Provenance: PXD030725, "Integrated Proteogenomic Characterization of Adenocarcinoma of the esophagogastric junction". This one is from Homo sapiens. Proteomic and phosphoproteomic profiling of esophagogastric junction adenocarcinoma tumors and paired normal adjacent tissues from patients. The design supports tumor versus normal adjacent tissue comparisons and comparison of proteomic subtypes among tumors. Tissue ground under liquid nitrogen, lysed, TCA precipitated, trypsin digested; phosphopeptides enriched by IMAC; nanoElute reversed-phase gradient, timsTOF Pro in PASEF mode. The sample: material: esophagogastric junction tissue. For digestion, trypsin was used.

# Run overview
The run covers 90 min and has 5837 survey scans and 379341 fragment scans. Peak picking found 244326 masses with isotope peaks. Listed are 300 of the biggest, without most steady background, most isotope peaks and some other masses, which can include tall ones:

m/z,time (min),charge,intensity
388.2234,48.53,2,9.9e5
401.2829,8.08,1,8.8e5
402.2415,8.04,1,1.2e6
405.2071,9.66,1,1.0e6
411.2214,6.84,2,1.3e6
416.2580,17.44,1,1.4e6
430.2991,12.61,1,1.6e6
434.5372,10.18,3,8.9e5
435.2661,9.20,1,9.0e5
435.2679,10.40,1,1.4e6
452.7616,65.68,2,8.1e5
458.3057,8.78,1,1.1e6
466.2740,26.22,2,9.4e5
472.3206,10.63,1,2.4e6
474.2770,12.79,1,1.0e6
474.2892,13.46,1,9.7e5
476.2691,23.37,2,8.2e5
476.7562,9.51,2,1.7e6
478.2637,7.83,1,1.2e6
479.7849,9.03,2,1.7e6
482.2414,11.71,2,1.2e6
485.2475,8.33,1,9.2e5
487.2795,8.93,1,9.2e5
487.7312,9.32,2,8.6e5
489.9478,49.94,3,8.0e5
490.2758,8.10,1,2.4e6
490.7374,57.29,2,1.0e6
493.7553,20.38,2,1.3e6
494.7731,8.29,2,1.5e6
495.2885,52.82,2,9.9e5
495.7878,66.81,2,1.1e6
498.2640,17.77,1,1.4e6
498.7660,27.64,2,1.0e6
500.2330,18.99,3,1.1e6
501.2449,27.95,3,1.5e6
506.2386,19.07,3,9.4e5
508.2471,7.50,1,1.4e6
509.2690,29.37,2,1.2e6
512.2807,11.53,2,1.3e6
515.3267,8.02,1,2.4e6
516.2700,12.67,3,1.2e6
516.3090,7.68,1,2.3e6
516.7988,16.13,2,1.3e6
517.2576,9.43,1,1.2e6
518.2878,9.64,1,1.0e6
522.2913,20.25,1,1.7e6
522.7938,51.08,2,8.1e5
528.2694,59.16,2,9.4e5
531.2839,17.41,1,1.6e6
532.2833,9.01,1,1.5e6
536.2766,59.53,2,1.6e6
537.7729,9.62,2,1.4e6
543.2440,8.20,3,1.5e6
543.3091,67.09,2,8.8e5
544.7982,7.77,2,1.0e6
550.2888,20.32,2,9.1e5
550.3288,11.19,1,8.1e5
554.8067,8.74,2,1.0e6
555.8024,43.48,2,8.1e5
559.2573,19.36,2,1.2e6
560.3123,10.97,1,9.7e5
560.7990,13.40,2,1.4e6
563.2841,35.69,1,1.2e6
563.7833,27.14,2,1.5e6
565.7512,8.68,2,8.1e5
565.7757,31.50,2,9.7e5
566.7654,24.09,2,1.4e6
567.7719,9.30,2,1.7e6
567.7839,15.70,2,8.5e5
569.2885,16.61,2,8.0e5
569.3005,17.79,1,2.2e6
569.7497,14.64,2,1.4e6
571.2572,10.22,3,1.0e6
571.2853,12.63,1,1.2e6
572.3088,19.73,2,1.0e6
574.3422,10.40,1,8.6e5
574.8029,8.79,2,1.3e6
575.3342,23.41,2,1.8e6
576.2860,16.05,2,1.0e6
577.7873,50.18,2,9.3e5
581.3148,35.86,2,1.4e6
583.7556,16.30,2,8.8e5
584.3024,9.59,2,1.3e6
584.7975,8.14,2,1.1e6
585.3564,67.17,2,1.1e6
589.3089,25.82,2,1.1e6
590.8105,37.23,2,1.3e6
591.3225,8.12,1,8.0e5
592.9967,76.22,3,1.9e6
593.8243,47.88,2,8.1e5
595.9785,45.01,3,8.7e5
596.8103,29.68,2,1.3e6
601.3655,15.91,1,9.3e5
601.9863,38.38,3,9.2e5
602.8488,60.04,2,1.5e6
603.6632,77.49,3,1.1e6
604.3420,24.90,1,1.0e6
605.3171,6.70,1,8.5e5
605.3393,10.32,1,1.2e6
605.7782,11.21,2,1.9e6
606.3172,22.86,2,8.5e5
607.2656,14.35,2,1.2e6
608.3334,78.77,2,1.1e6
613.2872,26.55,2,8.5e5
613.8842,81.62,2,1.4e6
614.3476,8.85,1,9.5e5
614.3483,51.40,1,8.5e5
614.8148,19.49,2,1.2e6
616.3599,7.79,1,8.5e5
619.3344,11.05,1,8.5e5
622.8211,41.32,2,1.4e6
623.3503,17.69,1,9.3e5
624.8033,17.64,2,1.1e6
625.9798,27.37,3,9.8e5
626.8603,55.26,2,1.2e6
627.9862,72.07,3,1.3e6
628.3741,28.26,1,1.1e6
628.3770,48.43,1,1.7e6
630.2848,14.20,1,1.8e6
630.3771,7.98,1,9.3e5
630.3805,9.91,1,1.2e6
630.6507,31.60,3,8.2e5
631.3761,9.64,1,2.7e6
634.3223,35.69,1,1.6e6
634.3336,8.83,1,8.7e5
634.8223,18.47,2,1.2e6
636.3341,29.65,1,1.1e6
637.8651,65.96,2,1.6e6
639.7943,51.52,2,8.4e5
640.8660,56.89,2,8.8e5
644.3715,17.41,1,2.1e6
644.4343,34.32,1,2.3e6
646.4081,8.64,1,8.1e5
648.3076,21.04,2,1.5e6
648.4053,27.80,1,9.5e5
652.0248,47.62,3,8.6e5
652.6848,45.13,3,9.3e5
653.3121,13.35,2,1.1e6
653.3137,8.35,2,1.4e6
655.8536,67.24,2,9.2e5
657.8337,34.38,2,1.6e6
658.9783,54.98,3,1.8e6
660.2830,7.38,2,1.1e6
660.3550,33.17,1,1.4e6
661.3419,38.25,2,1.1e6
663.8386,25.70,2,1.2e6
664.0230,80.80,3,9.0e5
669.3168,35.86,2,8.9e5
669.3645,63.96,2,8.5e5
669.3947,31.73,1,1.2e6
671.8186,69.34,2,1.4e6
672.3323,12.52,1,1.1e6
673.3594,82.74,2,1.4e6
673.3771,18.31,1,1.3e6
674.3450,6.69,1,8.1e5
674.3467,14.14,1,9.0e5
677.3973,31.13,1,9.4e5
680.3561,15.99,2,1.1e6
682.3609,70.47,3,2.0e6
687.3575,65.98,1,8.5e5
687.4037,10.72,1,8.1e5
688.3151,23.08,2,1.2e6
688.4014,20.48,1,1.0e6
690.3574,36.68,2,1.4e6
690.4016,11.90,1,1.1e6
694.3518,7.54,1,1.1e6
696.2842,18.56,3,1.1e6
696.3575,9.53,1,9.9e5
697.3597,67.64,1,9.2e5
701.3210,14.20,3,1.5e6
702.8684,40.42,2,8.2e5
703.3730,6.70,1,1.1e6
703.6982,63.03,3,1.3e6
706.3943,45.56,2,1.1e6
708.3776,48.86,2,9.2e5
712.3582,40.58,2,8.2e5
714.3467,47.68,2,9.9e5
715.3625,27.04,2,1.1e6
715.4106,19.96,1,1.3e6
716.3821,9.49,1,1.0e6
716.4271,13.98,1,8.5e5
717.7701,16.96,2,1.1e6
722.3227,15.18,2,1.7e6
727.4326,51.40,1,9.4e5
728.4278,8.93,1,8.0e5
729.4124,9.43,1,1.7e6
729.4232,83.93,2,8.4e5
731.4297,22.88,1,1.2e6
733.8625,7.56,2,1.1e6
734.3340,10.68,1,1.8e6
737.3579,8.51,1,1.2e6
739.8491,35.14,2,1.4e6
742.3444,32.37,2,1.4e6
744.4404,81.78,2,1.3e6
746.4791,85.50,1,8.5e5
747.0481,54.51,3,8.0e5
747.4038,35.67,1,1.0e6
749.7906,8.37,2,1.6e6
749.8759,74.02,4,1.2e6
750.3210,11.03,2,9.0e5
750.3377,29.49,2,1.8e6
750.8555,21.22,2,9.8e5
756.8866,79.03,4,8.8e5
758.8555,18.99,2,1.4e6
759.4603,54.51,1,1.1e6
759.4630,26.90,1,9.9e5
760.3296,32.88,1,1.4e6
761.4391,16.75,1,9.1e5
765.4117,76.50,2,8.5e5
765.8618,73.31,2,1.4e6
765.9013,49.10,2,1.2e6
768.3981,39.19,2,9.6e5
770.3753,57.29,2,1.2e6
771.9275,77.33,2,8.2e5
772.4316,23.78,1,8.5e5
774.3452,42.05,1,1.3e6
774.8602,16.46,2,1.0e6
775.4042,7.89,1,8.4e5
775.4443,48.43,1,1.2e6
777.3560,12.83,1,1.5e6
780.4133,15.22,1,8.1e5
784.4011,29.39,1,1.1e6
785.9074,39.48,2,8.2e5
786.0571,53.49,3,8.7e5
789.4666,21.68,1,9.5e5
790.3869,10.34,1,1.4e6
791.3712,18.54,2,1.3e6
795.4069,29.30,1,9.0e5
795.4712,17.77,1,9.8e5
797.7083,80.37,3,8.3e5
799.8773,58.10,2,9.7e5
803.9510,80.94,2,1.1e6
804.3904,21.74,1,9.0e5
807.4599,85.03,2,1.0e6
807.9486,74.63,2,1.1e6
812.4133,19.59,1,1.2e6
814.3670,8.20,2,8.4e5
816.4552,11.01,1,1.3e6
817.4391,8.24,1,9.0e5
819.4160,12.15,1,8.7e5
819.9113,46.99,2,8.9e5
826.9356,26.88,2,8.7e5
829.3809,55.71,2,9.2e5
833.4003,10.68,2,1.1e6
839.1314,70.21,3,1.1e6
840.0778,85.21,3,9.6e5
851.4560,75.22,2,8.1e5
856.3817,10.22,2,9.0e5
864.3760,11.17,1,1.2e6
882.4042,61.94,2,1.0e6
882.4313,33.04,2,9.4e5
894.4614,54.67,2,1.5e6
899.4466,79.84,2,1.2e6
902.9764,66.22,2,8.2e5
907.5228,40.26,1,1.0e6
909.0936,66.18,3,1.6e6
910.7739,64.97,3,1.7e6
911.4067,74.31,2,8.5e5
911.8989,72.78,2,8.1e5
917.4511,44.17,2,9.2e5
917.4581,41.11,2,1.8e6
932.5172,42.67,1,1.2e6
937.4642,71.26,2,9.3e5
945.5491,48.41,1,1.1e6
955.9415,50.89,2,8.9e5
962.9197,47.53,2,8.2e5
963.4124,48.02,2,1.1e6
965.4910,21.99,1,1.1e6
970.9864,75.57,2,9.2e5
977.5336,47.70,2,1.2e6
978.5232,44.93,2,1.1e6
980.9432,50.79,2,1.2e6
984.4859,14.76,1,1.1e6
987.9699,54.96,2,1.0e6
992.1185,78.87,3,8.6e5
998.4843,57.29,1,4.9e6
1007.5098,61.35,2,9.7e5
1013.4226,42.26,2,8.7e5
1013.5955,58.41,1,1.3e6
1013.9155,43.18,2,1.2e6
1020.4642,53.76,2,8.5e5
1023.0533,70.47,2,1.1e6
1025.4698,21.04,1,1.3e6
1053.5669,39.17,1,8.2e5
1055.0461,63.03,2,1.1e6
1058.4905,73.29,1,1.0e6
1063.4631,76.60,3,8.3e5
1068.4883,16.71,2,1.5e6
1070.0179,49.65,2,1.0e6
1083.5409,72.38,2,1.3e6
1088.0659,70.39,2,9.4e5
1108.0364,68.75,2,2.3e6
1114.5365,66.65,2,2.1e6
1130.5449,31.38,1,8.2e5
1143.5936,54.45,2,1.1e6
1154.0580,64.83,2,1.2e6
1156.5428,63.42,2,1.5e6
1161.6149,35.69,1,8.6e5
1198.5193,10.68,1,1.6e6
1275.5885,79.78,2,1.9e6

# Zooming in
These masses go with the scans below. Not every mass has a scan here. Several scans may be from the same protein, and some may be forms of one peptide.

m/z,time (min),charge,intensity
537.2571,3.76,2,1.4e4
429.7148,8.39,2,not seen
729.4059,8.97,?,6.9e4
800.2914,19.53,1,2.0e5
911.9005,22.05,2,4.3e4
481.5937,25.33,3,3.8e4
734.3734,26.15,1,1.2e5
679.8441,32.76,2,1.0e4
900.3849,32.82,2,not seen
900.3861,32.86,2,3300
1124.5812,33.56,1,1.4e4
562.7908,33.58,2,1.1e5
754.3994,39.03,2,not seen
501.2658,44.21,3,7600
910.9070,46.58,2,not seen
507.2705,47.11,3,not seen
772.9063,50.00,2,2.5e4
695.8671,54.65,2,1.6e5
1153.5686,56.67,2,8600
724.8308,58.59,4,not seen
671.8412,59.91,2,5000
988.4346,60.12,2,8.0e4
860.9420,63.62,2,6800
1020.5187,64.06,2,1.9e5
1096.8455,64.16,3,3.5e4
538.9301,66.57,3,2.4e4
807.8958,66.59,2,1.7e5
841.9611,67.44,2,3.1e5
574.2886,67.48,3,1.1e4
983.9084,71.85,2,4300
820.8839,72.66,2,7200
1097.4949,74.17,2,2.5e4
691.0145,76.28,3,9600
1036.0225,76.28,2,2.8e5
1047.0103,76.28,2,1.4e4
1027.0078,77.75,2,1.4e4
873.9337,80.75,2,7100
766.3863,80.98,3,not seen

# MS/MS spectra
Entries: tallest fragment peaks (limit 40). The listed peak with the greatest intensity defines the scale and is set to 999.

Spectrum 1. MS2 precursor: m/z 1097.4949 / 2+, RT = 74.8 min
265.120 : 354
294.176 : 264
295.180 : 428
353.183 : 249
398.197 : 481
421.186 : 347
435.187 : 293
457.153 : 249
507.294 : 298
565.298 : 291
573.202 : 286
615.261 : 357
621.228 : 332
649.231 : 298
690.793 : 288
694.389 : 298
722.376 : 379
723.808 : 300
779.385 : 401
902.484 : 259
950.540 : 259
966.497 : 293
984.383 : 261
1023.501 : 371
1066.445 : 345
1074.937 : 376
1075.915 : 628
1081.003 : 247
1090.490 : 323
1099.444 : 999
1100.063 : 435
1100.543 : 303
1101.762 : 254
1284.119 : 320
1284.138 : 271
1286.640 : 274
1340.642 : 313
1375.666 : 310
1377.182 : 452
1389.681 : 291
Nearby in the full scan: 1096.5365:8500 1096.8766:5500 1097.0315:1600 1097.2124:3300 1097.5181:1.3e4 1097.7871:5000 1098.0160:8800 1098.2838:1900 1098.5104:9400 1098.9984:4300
Best match: FADDTYTESYISTIGVDFK with a sodium ion in place of a proton (+21.982 Da) (unlocalised) [25%] or other [75%]
From: Ras-related protein Rab-1A (RAB1A, P62820) (or a close relative), if the peptide is right
Annotated peaks:
y2 294.176

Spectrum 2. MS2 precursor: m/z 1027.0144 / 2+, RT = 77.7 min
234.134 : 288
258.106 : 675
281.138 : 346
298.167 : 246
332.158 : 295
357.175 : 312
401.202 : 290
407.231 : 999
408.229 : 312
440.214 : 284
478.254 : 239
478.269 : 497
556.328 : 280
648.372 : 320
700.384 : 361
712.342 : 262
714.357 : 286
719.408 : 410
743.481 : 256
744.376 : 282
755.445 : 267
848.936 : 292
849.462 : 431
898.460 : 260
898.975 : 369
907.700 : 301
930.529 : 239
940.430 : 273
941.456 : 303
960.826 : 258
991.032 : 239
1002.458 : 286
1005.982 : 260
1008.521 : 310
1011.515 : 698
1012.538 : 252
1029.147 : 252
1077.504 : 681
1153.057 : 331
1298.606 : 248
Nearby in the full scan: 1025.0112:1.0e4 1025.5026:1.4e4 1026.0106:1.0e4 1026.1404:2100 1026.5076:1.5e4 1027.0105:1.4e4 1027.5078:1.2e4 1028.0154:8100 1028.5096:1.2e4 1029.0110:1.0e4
Best match: ADAVTLD(-h2o)GGFIYEAGLAPYK [20%] or ADAVT(-h2o)LDGGFIYEAGLAPYK [20%] or other [60%]
Localization is not certain.
From: Lactotransferrin (LTF, P02788), if the peptide is right
Annotated peaks (first sequence):
y3 407.231
y9 1011.515
b3 258.106
y4 478.269
y7 719.408
y6 648.372
b4 357.175
internal APY 332.158
y16++ 848.936
b5-H2O 440.214
y17++ 898.460

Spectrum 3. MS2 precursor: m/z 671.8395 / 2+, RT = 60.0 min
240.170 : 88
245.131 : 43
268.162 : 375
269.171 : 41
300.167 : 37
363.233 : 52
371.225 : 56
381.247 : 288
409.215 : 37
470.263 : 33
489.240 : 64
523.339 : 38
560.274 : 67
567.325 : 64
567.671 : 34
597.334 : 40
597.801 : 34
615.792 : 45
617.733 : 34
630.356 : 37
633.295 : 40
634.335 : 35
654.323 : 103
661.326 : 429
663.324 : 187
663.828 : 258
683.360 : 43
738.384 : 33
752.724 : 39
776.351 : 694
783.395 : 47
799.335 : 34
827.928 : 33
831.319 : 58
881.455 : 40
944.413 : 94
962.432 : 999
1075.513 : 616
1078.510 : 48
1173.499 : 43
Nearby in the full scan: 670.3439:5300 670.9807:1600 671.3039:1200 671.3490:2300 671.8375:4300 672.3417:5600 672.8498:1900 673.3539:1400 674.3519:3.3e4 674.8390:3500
Best match: (+26)-LQIWDTAGQER [55%] or (+26)-LQLWDTAGQER [20%] or (+26)-IQIWDTAGQER [10%] or other [15%]
I/L variants: identical fragment masses.
From: Ras-related protein Rab-1A (RAB1A, P62820) (or a close relative)
Annotated peaks (first sequence):
y8 962.432
y7 776.351
y9 1075.513
y6 661.326
b2 268.162
b3 381.247
precursor-NH3++ M+1 663.828
precursor-NH3++ 663.324
y8-H2O 944.413
a2 240.170
y5 560.274
y4 489.240
b4 567.325
b3-H2O 363.233
b6 783.395
internal IW 300.167

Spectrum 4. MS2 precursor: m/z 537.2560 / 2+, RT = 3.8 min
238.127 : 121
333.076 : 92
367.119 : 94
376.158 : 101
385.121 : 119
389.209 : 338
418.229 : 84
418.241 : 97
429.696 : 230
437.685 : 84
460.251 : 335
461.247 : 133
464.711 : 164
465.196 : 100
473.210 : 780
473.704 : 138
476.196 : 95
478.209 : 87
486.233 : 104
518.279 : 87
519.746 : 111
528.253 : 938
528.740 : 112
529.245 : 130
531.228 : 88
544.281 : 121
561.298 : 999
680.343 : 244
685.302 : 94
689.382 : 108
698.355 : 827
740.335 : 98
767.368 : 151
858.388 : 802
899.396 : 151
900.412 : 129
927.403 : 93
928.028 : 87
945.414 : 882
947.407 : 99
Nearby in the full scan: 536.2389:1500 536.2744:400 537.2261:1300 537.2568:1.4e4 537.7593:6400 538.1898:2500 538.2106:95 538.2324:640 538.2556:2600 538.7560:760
Best match: KSC(cam)HTAVDR [99%]
From: Lactotransferrin (LTF, P02788)
Annotated peaks:
y5 561.298
precursor-H2O++ 528.253
y8 945.414
y6 698.355
y7 858.388
y8++ 473.210
y3 389.209
y4 460.251
y6-H2O 680.343
y7++ 429.696
b8 899.396
precursor-NH3++ M+1 529.245
precursor-NH3++ 528.740
b3 376.158
b6 685.302
y8-H2O 927.403

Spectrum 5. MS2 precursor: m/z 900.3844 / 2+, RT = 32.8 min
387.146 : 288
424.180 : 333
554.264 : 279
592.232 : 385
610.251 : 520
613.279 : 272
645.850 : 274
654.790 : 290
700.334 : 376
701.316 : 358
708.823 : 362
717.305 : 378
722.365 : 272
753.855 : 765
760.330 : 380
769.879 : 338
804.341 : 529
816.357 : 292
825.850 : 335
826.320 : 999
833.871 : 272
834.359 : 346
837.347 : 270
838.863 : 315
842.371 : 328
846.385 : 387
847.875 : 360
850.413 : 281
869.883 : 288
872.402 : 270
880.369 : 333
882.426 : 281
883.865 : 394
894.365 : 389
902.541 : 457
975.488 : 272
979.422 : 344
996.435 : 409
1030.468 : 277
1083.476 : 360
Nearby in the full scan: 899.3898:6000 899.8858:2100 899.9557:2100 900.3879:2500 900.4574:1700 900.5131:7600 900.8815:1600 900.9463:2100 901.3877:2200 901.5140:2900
Best match: KC(cam)NQWSGLSEGSVTC(cam)S [60%] or other [40%]
From: Lactotransferrin (LTF, P02788), if the peptide is right
Annotated peaks:
y8 826.320
b6 804.341
y6 610.251
y10 996.435
y6-H2O 592.232
b5 717.305
b13-NH3++ 708.823
b15++ 847.875
y11 1083.476
b15-H2O++ 838.863

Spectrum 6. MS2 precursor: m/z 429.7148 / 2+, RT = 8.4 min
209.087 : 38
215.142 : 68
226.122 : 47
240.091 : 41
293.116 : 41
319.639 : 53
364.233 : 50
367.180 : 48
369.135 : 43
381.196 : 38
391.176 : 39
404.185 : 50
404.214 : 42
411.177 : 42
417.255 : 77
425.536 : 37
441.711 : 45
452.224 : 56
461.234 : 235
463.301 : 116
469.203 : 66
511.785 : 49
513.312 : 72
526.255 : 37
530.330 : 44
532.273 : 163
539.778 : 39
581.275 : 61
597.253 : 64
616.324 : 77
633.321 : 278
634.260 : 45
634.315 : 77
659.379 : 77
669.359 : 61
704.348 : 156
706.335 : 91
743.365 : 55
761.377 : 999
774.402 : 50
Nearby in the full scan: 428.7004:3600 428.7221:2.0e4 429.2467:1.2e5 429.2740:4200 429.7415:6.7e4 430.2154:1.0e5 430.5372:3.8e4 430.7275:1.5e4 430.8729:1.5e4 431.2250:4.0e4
Best match: PGATAGGAEK [99%]
From: Ras-related protein Rab-1A (RAB1A, P62820)
Annotated peaks:
y9 761.377
y7 633.321
y5 461.234
y6 532.273
y8 704.348
y9-H2O 743.365
b3 226.122
y4 404.214
y9++ 381.196

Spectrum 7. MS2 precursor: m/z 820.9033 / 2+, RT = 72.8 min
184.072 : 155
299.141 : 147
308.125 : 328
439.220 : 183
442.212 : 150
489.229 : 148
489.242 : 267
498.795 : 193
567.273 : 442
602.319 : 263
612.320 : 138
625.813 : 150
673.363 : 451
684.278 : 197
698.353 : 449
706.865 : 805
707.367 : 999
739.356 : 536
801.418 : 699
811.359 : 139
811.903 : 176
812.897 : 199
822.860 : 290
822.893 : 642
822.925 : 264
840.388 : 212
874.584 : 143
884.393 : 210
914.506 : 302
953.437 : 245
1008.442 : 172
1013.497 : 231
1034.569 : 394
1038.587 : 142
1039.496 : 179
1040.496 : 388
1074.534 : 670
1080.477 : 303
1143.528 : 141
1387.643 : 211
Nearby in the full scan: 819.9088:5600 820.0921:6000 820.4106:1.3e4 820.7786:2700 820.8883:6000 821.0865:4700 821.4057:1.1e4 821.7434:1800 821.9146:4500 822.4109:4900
Best match: (+26)-DSPIQC(cam)IQAIAENR [90%]
From: Lactotransferrin (LTF, P02788)
Annotated peaks:
y12++ M+1 707.367
y12++ 706.865
y7 801.418
y9 1074.534
y6 673.363
y12-NH3++ 698.353
b5 567.273
b3-H2O 308.125
y8 914.506
y4 489.242
y5 602.319
b7 840.388
b4 439.220
b9 1039.496
precursor-H2O++ 811.903
internal PIQC(cam)I 612.320

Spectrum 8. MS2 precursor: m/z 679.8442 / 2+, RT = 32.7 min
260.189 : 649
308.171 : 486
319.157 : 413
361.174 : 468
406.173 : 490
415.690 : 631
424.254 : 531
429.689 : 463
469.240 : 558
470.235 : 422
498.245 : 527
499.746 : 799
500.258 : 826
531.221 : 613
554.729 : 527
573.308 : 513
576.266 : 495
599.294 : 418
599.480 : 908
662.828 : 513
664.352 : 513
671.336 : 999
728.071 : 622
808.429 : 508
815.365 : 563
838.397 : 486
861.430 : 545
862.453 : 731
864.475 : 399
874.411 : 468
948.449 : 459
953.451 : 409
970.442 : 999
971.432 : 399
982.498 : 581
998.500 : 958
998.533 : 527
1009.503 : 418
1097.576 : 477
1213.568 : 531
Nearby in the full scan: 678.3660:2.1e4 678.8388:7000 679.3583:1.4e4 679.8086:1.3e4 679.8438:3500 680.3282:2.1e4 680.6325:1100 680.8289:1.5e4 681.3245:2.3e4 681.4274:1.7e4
Best match: NFVHAQC(cam)LELK [90%]
From: Midasin (MDN1, Q9NU22)
Annotated peaks:
precursor-NH3++ 671.336
b8 970.442
y8 998.500
b4 498.245
y9 1097.576

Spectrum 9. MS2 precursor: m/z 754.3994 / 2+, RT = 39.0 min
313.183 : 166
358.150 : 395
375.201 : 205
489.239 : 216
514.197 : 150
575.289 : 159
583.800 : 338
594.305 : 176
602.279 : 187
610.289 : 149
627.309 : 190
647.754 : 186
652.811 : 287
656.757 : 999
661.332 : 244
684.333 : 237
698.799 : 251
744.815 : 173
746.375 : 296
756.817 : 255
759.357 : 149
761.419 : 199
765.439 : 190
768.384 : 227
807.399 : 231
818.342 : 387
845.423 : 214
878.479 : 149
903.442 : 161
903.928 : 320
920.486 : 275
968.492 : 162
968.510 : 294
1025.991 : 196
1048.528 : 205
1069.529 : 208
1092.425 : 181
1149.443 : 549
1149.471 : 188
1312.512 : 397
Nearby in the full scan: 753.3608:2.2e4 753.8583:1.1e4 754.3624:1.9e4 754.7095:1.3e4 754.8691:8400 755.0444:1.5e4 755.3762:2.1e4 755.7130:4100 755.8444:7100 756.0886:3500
Best match: SPKFQLFGSPSGQK [90%]
From: Lactotransferrin (LTF, P02788)
Annotated peaks:
y9 920.486
y8 807.399
y10 1048.528
b3 313.183
y9-NH3 903.442

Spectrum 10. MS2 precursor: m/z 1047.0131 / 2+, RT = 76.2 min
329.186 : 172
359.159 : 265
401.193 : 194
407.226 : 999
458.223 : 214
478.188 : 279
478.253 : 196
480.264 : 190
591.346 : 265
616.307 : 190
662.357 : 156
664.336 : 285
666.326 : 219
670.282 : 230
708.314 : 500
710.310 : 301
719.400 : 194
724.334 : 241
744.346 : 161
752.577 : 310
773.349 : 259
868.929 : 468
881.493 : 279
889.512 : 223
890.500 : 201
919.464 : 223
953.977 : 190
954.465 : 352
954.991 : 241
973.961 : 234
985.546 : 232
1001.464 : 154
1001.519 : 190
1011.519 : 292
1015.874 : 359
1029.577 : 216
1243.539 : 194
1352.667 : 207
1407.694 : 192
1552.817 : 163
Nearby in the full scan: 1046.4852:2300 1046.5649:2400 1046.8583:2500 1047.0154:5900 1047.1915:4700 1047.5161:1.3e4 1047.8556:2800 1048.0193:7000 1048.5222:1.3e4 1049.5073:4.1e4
Best match: ADAVTLDGGFIYEAGLAPYK + a sodium ion in place of a proton (+21.982 Da) (site open) [40%] or other [60%]
From: Lactotransferrin (LTF, P02788), if the peptide is right
Annotated peaks:
y3 407.226
b7 708.314
y16++ 868.929
y9 1011.519
y5 591.346
b5 458.223
y7 719.400
y18++ 953.977

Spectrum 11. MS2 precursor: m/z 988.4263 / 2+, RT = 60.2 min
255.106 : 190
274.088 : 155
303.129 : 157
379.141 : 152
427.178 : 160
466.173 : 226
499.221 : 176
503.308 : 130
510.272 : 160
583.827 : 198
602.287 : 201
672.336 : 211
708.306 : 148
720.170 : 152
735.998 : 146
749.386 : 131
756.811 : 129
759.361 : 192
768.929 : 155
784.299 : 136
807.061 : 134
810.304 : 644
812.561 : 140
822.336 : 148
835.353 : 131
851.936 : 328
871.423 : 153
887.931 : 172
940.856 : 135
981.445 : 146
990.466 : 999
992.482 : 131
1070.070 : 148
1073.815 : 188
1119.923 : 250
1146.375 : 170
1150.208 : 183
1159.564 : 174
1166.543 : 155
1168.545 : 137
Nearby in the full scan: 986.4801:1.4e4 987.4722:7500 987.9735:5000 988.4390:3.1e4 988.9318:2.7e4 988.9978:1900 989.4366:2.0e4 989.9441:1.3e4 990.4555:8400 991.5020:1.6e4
Best match: C(cam)AFSSQEPYFSYSGAFK [90%]
From: Lactotransferrin (LTF, P02788)
Annotated peaks:
b7 810.304
b4 466.173
y6 672.336
y7 759.361
y10 1166.543
b3 379.141

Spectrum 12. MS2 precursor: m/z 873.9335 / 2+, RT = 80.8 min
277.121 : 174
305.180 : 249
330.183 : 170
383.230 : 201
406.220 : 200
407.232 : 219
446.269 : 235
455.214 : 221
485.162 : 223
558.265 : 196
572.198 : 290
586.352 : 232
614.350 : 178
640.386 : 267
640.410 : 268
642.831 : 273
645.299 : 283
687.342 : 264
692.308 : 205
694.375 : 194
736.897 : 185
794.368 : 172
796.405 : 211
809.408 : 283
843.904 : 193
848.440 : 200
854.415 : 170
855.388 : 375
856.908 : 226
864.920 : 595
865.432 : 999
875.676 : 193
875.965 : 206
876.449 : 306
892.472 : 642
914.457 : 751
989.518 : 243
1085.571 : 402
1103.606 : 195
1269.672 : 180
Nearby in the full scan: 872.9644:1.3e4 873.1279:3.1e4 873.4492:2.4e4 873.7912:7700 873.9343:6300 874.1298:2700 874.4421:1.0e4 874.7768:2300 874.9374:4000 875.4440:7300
Best match: EFADSLGIPFLETSAK and a sodium ion in place of a proton (+21.982 Da), position not fixed by the fragments [40%] or other [60%]
From: Ras-related protein Rab-1A (RAB1A, P62820) (or a close relative), if the peptide is right
Annotated peaks:
precursor-NH3++ 865.432
y8 892.472
precursor-H2O++ 864.920
b8 855.388
b5 572.198
y15++ 809.408
y3 305.180
b4 485.162
b2 277.121

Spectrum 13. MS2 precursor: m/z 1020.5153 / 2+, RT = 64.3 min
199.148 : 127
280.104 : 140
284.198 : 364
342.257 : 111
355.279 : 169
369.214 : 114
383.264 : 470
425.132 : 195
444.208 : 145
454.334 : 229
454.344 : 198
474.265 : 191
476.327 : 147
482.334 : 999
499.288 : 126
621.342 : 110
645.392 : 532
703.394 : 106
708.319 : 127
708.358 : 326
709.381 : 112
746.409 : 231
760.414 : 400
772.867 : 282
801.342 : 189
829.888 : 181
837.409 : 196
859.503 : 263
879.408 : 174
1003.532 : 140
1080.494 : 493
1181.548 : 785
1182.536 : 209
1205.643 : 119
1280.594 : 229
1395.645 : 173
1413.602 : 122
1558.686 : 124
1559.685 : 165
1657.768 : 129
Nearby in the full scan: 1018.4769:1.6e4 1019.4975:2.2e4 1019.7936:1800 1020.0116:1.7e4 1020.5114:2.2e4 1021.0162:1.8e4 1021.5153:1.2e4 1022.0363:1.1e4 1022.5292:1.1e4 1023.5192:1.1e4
Best match: GIIVVYDVTDQESFNNVK [99%]
From: Ras-related protein Rab-1A (RAB1A, P62820)
Annotated peaks:
b5 482.334
y10 1181.548
b6 645.392
y9 1080.494
b4 383.264
b7 760.414
b3 284.198
y6 708.358
b8 859.503
y11 1280.594
y7 837.409
y4 474.265
y12 1395.645
y13 M+1 1559.685
internal VTDQ 444.208
y14 1657.768
y13 1558.686
y5 621.342

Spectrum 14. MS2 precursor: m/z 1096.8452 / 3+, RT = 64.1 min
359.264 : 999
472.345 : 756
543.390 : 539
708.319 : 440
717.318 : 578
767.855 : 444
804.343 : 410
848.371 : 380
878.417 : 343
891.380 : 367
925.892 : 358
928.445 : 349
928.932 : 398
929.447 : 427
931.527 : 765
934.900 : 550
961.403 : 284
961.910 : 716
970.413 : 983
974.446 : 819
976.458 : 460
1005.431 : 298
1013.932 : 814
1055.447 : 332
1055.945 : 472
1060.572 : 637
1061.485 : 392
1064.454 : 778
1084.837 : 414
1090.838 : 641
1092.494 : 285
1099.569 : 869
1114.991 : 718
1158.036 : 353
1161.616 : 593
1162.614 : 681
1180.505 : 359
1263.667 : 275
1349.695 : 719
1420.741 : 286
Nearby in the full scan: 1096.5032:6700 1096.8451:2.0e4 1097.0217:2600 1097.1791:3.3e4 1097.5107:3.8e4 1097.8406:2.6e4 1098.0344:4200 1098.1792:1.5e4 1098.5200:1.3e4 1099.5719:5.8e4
Best match: KC(cam)NQWSGLSEGSVTC(cam)SSASTTEDC(cam)IALVLK [99%]
From: Lactotransferrin (LTF, P02788)
Annotated peaks:
y3 359.264
b18++ 970.413
b8 974.446
b19++ 1013.932
b20++ 1064.454
y8 931.527
y4 472.345
y12 1349.695
b21++ 1114.991
b18-NH3++ 961.910
y10 M+1 1162.614
precursor-H2O+++ 1090.838
y9 1060.572
y10 1161.616
b5 717.318
b17++ 934.900
y5 543.390
b20-NH3++ 1055.945
b14++ 767.855
b13-H2O++ 708.319
b6 804.343
b9 1061.485
b16++ 891.380
b17-H2O++ 925.892
y22++ 1158.036
y17++ 928.445
b20-H2O++ 1055.447
b19-NH3++ 1005.431
y13 1420.741
b18-H2O++ 961.403

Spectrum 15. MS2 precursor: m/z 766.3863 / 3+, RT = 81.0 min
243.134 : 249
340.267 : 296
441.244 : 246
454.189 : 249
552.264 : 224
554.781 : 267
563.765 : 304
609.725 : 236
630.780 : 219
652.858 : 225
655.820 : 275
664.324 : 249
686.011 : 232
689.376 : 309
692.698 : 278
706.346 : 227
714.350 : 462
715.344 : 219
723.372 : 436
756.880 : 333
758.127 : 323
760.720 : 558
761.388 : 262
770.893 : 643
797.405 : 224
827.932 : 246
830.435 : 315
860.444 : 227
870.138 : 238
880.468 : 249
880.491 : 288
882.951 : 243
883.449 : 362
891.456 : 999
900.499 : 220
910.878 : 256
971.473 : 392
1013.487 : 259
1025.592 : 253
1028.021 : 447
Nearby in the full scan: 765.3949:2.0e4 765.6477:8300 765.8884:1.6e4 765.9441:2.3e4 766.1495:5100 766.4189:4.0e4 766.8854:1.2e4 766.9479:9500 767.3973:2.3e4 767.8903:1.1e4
Best match: ELLC(cam)QLLTSLHHFVGEGESK [90%]
From: Midasin (MDN1, Q9NU22)
Annotated peaks:
y16++ 891.456
y14++ 770.893
precursor-NH3+++ 760.720
y13++ 714.350
y18++ 1028.021
b12++ 723.372
y17++ 971.473
y16-NH3++ M+1 883.449
y10++ 563.765
b2 243.134
y16-NH3++ 882.951

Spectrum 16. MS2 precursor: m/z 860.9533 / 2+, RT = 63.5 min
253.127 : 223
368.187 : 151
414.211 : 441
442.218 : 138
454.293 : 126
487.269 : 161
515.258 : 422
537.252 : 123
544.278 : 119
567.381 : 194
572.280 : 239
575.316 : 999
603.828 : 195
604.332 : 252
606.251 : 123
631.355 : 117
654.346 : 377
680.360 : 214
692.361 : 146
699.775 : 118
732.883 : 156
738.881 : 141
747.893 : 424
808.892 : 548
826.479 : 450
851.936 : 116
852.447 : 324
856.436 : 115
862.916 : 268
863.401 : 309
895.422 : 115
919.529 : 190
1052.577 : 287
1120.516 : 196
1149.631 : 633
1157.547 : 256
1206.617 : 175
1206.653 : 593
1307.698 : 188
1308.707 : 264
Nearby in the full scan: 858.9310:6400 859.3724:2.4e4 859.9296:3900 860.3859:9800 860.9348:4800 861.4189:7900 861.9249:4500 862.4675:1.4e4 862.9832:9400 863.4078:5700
Best match: LNWTGPPEPIEAAVAR [90%]
From: Lactotransferrin (LTF, P02788)
Annotated peaks:
y11++ 575.316
y11 1149.631
y12 1206.653
y8 826.479
b3 414.211
b4 515.258
y13++ 654.346
precursor-NH3++ 852.447
y10 1052.577
y13 M+1 1308.707
y12++ M+1 604.332
b5 572.280
y12++ 603.828
y13 1307.698
a4 487.269
y14-NH3++ 738.881
precursor-H2O++ 851.936
b8 895.422

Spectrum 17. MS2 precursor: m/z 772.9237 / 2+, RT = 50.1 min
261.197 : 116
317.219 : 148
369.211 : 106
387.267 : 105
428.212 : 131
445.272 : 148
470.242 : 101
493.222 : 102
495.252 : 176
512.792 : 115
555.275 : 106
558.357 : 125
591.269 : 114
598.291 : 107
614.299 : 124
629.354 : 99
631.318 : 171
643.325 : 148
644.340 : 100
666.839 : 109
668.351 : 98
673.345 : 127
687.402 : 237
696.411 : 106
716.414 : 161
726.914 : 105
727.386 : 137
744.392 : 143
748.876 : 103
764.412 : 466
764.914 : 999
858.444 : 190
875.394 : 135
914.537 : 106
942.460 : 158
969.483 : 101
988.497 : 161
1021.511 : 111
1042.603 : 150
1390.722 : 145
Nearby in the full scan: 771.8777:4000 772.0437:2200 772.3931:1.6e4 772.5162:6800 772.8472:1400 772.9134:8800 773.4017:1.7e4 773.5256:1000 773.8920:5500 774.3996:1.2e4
Best match: (+26)-KGGSFQLNELQGLK [85%] or other [15%]
From: Lactotransferrin (LTF, P02788)
Annotated peaks:
precursor-NH3++ 764.412
y6 687.402
b8 858.444
b6 631.318
y9 1042.603
y3 317.219
y4 445.272
b12++ 643.325
y13 1390.722
b7 744.392
b7-NH3 727.386
internal ELQG 428.212
y5 558.357
b6-NH3 614.299
y9-H2O++ 512.792
y8 914.537
b9-H2O 969.483

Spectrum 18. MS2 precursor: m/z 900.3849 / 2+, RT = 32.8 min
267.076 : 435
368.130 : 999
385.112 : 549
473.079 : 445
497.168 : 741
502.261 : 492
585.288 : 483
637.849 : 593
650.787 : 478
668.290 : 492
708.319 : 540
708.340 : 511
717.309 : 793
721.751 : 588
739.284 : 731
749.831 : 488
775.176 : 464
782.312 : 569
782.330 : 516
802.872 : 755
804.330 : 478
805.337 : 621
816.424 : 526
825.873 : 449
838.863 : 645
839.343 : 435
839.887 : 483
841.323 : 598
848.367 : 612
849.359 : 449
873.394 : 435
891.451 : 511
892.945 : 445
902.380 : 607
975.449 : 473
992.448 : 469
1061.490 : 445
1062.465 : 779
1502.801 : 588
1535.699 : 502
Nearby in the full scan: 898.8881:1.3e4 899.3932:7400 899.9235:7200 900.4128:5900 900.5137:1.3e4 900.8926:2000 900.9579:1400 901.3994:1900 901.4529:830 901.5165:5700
Best match: KC(cam)NQWSGLSEGSVTC(cam)S [30%] or other [70%]
From: Lactotransferrin (LTF, P02788), if the peptide is right
Annotated peaks:
b5 717.309
y7 739.284
b15-H2O++ 838.863
b13-H2O++ 708.319
b6 804.330
b9 1061.490
b15-NH3++ 839.343

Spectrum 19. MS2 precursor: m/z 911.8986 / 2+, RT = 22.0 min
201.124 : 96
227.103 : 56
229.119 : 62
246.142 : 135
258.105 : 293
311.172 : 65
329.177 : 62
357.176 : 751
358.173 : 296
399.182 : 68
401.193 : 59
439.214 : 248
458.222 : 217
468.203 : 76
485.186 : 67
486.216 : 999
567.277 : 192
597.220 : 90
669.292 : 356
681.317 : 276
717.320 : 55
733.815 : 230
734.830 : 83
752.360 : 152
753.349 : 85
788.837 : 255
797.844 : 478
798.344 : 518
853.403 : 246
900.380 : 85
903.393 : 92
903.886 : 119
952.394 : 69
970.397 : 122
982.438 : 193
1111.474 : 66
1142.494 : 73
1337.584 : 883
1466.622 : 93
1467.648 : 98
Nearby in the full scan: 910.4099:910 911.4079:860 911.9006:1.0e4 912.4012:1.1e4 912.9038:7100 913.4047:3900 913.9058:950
Best match: unknown

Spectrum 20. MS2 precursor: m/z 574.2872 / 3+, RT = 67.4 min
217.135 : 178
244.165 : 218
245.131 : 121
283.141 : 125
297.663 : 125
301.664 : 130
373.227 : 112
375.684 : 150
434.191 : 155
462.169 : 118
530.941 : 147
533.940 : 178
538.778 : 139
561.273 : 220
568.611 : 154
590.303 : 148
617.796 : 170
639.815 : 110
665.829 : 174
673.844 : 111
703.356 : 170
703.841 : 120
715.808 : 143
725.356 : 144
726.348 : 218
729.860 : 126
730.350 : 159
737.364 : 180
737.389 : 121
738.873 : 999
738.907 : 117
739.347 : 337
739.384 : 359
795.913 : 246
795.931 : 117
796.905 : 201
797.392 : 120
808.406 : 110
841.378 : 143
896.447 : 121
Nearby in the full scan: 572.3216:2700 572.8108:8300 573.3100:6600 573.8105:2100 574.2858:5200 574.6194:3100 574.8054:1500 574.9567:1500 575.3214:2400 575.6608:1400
Best match: no confident match

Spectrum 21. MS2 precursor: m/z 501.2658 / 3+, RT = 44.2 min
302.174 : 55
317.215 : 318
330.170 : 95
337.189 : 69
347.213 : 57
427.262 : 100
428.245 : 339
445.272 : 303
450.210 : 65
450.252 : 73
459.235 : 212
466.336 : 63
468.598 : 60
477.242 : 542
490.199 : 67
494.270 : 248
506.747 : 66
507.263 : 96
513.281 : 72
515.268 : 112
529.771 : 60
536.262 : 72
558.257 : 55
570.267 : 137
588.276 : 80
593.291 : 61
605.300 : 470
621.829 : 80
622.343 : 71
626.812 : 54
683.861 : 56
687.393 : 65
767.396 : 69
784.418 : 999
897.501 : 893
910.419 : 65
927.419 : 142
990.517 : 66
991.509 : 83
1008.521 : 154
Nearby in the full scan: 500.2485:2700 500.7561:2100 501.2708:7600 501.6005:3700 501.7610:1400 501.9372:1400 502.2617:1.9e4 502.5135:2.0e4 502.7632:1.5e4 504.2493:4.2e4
Best match: KGGSFQLN(-nh3)ELQGLK [40%] or other [60%]
From: Lactotransferrin (LTF, P02788), if the peptide is right
Annotated peaks:
y7 784.418
y8 897.501
b5 477.242
b6 605.300
y4-NH3 428.245
y3 317.215
y4 445.272
b5-H2O 459.235
y9-NH3 1008.521
b9-NH3 927.419
y4-H2O 427.262
b4 330.170
y11-NH3++ 621.829
b6-NH3 588.276
y9++ 513.281
y7-NH3 767.396
y6 687.393
b11++ 593.291

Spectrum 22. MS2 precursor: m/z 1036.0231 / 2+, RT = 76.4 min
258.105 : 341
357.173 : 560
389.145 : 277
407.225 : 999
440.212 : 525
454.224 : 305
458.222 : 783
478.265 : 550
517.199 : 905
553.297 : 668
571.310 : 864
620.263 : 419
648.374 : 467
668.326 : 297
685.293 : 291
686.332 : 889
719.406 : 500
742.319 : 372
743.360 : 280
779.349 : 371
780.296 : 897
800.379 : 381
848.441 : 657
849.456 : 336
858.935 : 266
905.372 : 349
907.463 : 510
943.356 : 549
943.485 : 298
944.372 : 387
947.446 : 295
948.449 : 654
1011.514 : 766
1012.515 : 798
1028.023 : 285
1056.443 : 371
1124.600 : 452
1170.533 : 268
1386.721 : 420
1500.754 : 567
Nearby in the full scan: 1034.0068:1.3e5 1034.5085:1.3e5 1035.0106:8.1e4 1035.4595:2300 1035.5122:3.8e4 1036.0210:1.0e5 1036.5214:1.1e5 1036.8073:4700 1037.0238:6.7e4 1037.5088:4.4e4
Best match: ADAVTLDGGFIYEAGLAPYK [99%]
From: Lactotransferrin (LTF, P02788)
Annotated peaks:
y3 407.225
b7 686.332
b6 571.310
y9 M+1 1012.515
b5 458.222
y9 1011.514
b6-H2O 553.297
y8 848.441
y14 1500.754
b4 357.173
y4 478.265
b5-H2O 440.212
y17++ 907.463
y7 719.406
y6 648.374
y10 1124.600
b9 800.379
b3 258.105
b7-H2O 668.326
b10 947.446
b8 743.360

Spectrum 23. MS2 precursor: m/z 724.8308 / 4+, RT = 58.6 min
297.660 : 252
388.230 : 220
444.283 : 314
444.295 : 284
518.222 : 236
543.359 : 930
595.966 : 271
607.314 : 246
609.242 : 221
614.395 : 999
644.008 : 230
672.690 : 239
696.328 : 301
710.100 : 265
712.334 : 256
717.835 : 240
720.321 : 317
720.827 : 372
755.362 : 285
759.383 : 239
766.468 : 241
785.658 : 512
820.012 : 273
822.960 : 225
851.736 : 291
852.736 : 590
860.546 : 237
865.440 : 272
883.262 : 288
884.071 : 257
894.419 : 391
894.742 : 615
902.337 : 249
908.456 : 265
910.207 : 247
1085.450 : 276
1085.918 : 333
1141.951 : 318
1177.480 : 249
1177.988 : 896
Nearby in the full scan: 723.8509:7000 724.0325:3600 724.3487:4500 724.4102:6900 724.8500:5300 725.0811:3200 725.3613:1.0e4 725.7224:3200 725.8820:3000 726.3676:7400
Best match: SQQSSDPDPNC(cam)VDRPVEGYLAVAVVR with a calcium ion in place of two protons (+37.947 Da) (unlocalised) [40%] or other [60%]
From: Lactotransferrin (LTF, P02788), if the peptide is right
Annotated peaks:
y6 614.395
y5 543.359
y24+++ 894.419
b20++ 1141.951
precursor-H2O++++ 720.321
y23+++ 851.736
b8 883.262
y4 444.295
b16-NH3++ 902.337
b21++ 1177.480
b5 518.222

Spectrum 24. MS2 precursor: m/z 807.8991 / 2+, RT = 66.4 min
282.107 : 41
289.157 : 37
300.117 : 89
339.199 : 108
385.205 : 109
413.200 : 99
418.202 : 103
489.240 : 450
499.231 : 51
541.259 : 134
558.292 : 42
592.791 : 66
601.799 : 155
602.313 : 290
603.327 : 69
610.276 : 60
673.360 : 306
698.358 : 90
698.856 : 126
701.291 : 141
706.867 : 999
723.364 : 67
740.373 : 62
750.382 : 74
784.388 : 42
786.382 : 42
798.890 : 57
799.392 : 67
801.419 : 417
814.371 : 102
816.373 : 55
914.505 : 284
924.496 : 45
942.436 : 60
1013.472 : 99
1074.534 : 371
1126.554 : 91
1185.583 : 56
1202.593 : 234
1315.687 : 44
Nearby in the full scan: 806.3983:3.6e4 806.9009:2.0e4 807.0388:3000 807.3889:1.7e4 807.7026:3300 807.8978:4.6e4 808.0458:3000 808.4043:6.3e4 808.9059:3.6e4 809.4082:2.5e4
Compared with scan 7, this peptide measures about 26.01 Da lighter. Shared peaks include that scan's y4, y6, y7, y8, y9 and y12++. Shifted by that mass: scan 7's b4 to 413.200, b5 to 541.259, b7 to 814.371, b9 to 1013.472.
Best match: DSPIQC(cam)IQAIAENR [99%]
From: Lactotransferrin (LTF, P02788)
Annotated peaks:
y12++ 706.867
y4 489.240
y7 801.419
y9 1074.534
y6 673.360
y8 914.505
y10 1202.593
y10++ 601.799
b6 701.291
b5 541.259
y12-NH3++ M+1 698.856
a4 385.205
internal PIQ 339.199
y3 418.202
b7 814.371
b9 1013.472
b4 413.200
b10 1126.554
y12-NH3++ 698.358
b3 300.117
y13++ 750.382
precursor-NH3++ 799.392
y10-H2O++ 592.791
internal PIQC(cam)IQ 740.373
b8 942.436
precursor-H2O++ 798.890
internal PIQC(cam) 499.231
y11 1315.687
a7 786.382
y7-NH3 784.388
b3-H2O 282.107
y2 289.157

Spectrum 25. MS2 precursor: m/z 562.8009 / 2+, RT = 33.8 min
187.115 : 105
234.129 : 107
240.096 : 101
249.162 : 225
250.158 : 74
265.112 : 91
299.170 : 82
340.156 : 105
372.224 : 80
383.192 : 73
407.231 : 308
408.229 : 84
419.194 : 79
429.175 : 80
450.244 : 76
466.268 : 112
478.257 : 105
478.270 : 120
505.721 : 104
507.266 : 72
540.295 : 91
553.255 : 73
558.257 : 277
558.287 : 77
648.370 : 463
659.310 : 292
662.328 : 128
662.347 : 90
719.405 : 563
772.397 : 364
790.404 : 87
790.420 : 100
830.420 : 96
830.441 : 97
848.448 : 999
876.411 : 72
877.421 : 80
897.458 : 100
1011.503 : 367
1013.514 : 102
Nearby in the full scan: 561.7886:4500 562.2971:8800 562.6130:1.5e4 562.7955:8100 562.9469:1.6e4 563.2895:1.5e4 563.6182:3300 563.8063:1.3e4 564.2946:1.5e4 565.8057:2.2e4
Against scan 22, the neutral mass is about 946.44 Da lighter. The peaks in common include that scan's y3, y4, y6, y7, y8 and y9.
Best match: IYEAGLAPYK [99%]
From: Lactotransferrin (LTF, P02788)
Annotated peaks:
y8 848.448
y7 719.405
y6 648.370
y9 1011.503
y3 407.231
a2 249.162
y4 478.270
y8-H2O 830.441

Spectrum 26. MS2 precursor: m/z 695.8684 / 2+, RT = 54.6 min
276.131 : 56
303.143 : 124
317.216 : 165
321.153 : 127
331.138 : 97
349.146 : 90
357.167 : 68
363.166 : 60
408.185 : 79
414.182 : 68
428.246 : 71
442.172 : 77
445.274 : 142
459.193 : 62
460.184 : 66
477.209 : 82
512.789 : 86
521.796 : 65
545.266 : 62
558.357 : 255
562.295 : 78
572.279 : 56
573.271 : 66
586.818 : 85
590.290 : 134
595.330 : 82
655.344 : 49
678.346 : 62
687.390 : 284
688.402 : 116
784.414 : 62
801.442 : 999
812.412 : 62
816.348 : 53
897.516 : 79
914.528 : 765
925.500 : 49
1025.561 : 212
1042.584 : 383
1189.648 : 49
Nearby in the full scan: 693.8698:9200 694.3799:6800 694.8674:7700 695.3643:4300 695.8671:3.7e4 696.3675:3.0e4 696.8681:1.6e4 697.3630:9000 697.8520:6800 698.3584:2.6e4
Against scan 17, this peptide measures about 154.11 Da lighter. Shared peaks include that scan's y3, y4, y5, y6, y8 and y9. Shifted by that mass: scan 17's b6 to 477.209 (b5 here), b7 to 590.290 (b6 here).
Best match: GGSFQLNELQGLK [99%]
From: Lactotransferrin (LTF, P02788)
Annotated peaks:
y7 801.442
y8 914.528
y9 1042.584
y6 687.390
y5 558.357
y9-NH3 1025.561
y3 317.216
y4 445.274
b6 590.290
a4 321.153
b4-H2O 331.138
b4 349.146
y9-H2O++ 512.789
y10-NH3++ 586.818
y10++ 595.330
b5 477.209
a6 562.295
y4-NH3 428.246
b5-NH3 460.184
b6-NH3 573.271
y9++ 521.796
b5-H2O 459.193
y7-NH3 784.414
internal SFQ 363.166
b6-H2O 572.279
internal FQ 276.131
b8-NH3 816.348
y10 1189.648

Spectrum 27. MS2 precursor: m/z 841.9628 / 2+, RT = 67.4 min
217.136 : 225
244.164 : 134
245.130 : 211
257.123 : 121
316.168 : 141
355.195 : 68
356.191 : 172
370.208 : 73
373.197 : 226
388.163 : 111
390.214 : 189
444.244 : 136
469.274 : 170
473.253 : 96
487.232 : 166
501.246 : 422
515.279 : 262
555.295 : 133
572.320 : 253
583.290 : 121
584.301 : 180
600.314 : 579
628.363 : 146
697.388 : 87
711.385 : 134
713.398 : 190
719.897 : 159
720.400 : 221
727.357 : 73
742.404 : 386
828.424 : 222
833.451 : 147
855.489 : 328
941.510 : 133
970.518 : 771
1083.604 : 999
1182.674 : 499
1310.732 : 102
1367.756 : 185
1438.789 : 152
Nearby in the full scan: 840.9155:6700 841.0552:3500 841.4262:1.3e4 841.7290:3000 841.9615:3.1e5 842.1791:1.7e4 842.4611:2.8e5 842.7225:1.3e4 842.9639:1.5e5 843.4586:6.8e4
Best match: MIAGQVLDINLAAEPK [99%]
From: Heterogeneous nuclear ribonucleoproteins C1/C2 (HNRNPC, P07910)
Annotated peaks:
y10 1083.604
y9 970.518
b6 600.314
y11 1182.674
b5 501.246
y7 742.404
y8 855.489
y5 515.279
a6 572.320
a2 217.136
b8 828.424
y14++ M+1 720.400
b2 245.130
b7 713.398
y13 1367.756
internal AGQV 356.191
y14++ 719.897
y14 1438.789
precursor-NH3++ 833.451
y6 628.363
b3 316.168
y4 444.244
y2 244.164
y14-NH3++ 711.385
b9 941.510
b6-NH3 583.290
internal AGQ 257.123
a5 473.253
internal IAGQ 370.208
y3-H2O 355.195

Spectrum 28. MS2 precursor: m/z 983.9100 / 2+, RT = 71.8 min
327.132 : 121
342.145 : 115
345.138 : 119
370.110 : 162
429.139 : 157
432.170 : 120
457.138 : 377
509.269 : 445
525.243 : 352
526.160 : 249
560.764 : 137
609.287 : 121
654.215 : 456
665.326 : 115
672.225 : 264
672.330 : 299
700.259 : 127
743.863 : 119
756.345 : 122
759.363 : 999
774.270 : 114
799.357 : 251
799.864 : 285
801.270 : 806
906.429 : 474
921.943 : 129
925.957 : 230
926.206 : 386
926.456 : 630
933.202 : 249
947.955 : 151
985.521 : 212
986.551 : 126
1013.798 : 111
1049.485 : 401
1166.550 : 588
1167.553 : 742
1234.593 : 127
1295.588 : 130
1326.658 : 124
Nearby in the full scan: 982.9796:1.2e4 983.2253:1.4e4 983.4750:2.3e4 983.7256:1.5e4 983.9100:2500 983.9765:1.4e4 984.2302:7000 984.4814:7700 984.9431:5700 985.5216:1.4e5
Against scan 11, the neutral mass is about 9.03 Da lighter. The peaks in common include that scan's y6, y7 and y10. Moved by the same mass: that scan's b3 to 370.110, b4 to 457.138, b7 to 801.270.
Best match: C(triox)AFSSQEPYFSYSGAFK [85%] or other [15%]
From: Lactotransferrin (LTF, P02788)
Annotated peaks:
y7 759.363
b7 801.270
y10 M+1 1167.553
y10 1166.550
y8 906.429
b6-H2O 654.215
y5 509.269
b4 457.138
y6 672.330
y14++ M+1 799.864
b6 672.225
y14++ 799.357
b5-H2O 526.160
b3 370.110
a4 429.139
y11 1295.588
internal SSQE 432.170
internal SQE 345.138

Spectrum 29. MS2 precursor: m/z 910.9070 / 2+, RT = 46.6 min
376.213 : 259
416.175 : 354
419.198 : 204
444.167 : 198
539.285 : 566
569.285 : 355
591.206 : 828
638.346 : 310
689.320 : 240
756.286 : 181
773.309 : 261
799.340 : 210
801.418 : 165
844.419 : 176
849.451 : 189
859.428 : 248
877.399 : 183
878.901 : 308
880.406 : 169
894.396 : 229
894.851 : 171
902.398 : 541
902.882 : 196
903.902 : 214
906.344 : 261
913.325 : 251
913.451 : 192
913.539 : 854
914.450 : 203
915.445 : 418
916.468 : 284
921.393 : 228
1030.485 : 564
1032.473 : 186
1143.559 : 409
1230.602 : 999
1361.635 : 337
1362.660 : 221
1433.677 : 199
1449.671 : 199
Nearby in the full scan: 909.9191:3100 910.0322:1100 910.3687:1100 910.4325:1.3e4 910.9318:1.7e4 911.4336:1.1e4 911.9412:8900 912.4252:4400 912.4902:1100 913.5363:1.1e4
Best match: GEADAM(ox)SLDGGYVYTAGK [99%]
From: Lactotransferrin (LTF, P02788)
Annotated peaks:
y12 1230.602
b6 591.206
y5 539.285
y10 1030.485
precursor-NH3++ 902.398
y9 915.445
y11 1143.559
a5 416.175
y6 638.346
precursor-CH4SO++ 878.901
b8-H2O 773.309
b9 906.344
y4 376.213
y13++ 689.320
b5 444.167
y7 801.418

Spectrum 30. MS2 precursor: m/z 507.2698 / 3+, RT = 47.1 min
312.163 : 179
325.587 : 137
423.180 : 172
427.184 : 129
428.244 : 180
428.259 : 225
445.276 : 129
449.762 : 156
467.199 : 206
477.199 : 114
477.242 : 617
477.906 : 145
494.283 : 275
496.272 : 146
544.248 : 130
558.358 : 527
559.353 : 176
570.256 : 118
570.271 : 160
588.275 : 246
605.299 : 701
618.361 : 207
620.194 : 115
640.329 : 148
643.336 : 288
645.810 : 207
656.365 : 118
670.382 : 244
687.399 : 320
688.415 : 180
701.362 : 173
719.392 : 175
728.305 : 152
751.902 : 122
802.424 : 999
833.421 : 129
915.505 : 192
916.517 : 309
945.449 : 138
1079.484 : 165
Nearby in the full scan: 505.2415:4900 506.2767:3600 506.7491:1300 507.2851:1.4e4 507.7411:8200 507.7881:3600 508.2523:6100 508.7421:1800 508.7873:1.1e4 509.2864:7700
Relative to scan 17, this peptide measures about 25.05 Da lighter. The peaks in common include that scan's y4, y5 and y6.
Best match: KGGSFQLN(deam)ELQGLK [90%]
From: Lactotransferrin (LTF, P02788)
Annotated peaks:
y7 802.424
b6 605.299
b5 477.242
y5 558.358
y6 687.399
b6-NH3 588.275
y6-NH3 670.382
y8 915.505
y4-NH3 428.244
b4-H2O 312.163
b7-NH3 701.362
y4 445.276
b8 833.421

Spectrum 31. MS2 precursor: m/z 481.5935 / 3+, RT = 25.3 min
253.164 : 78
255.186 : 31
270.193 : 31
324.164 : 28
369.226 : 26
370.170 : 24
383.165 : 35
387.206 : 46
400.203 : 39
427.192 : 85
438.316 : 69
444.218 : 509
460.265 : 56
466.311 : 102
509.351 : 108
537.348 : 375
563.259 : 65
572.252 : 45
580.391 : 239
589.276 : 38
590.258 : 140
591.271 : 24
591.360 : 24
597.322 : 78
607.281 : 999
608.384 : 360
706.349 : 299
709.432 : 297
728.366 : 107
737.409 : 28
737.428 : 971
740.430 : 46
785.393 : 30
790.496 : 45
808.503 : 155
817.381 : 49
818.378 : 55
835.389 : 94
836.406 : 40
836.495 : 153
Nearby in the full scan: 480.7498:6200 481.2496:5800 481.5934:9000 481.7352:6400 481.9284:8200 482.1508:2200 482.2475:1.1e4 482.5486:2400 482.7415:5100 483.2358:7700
Best match: LRPVAAEVYGT(-h2o)ER [60%] or LRPVAAEVYGTE(-h2o)R [25%]
Localization is not certain.
From: Lactotransferrin (LTF, P02788)
Annotated peaks (first sequence):
y5 607.281
b7 737.428
y4 444.218
b5 537.348
b6 608.384
y6 706.349
a7 709.432
a6 580.391
a8 808.503
b8 836.495
y5-NH3 590.258
a5 509.351
b4 466.311
y7 835.389
y4-NH3 427.192
b2-NH3 253.164
a4 438.316
y7-H2O 817.381
y5-H2O 589.276
b2 270.193
y3-NH3 370.170
b6-NH3 591.360

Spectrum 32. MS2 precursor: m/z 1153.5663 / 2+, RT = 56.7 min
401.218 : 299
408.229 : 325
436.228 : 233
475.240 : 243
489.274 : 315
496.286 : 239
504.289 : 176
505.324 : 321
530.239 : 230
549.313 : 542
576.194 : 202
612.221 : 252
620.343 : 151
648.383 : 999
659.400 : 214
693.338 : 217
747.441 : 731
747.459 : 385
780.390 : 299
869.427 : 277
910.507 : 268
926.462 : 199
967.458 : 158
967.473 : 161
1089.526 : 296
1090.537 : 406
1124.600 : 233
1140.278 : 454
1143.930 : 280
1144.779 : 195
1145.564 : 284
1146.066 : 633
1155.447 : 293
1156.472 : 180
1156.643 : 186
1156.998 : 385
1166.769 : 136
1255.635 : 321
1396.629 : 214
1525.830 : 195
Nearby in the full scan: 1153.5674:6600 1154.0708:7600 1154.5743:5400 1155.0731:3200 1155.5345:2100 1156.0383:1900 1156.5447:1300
Best match: unassigned

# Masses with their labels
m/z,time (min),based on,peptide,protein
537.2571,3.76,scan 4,KSC(cam)HTAVDR,LTF
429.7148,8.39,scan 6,PGATAGGAEK,RAB1A
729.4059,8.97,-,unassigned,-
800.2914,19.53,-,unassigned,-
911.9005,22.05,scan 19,unassigned,-
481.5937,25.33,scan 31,LRPVAAEVYGT(-h2o)ER (site uncertain),LTF
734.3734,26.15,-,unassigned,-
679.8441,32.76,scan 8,NFVHAQC(cam)LELK,MDN1
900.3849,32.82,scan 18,KC(cam)NQWSGLSEGSVTC(cam)S (only a guess),"LTF, if the peptide is right"
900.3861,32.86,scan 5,KC(cam)NQWSGLSEGSVTC(cam)S (uncertain),"LTF, if the peptide is right"
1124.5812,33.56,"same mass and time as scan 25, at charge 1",IYEAGLAPYK,LTF
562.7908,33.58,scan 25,IYEAGLAPYK,LTF
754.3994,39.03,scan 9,SPKFQLFGSPSGQK,LTF
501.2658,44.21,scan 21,KGGSFQLN(-nh3)ELQGLK (only a guess),"LTF, if the peptide is right"
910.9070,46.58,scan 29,GEADAM(ox)SLDGGYVYTAGK,LTF
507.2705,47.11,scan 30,KGGSFQLN(deam)ELQGLK,LTF
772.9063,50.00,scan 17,(+26)-KGGSFQLNELQGLK,LTF
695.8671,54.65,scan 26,GGSFQLNELQGLK,LTF
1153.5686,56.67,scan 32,unassigned,-
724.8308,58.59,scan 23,"SQQSSDPDPNC(cam)VDRPVEGYLAVAVVR and a calcium ion in place of two protons (+37.947 Da), position not fixed by the fragments (only a guess)","LTF, if the peptide is right"
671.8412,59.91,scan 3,(+26)-LQIWDTAGQER (I or L uncertain),RAB1A (or a close relative)
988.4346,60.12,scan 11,C(cam)AFSSQEPYFSYSGAFK,LTF
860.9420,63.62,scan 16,LNWTGPPEPIEAAVAR,LTF
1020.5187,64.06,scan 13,GIIVVYDVTDQESFNNVK,RAB1A
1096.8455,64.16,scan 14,KC(cam)NQWSGLSEGSVTC(cam)SSASTTEDC(cam)IALVLK,LTF
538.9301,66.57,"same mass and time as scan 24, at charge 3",DSPIQC(cam)IQAIAENR,LTF
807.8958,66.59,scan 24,DSPIQC(cam)IQAIAENR,LTF
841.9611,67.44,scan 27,MIAGQVLDINLAAEPK,HNRNPC
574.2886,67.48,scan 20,unassigned,-
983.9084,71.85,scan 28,C(triox)AFSSQEPYFSYSGAFK,LTF
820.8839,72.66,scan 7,(+26)-DSPIQC(cam)IQAIAENR,LTF
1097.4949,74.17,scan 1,"FADDTYTESYISTIGVDFK and a sodium ion in place of a proton (+21.982 Da), position not fixed by the fragments (only a guess)","RAB1A (or a close relative), if the peptide is right"
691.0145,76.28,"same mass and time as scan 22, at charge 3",ADAVTLDGGFIYEAGLAPYK,LTF
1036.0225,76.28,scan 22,ADAVTLDGGFIYEAGLAPYK,LTF
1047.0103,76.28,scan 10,ADAVTLDGGFIYEAGLAPYK with a sodium ion in place of a proton (+21.982 Da) (unlocalised) (only a guess),"LTF, if the peptide is right"
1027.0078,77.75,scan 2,ADAVTLD(-h2o)GGFIYEAGLAPYK (only a guess),"LTF, if the peptide is right"
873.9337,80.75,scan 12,"EFADSLGIPFLETSAK and a sodium ion in place of a proton (+21.982 Da), position not fixed by the fragments (only a guess)","RAB1A (or a close relative), if the peptide is right"
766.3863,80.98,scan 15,ELLC(cam)QLLTSLHHFVGEGESK,MDN1

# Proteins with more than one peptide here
- Scans 3, 6 and 13: 3 peptides of Ras-related protein Rab-1A (RAB1A, P62820). These scans cover residues 62-72, 86-103 and 178-187 of its 205 residues. 1 of the peptides could also come from a close relative. Scans 1 and 12 may belong here too.
- Scans 4, 7, 9, 11, 14, 16, 17, 22, 24, 25, 26, 28, 29, 30 and 31: 12 peptides of Lactotransferrin (LTF, P02788). These scans cover residues 59-105, 119-132, 155-170, 200-216, 302-315, 376-423 and 476-484 of its 710 residues. Scans 2, 5, 10, 18, 21 and 23 may belong here too.
- Scans 8 and 15: 2 peptides of Midasin (MDN1, Q9NU22). These scans cover residues 2884-2894 and 3192-3211 of its 5596 residues.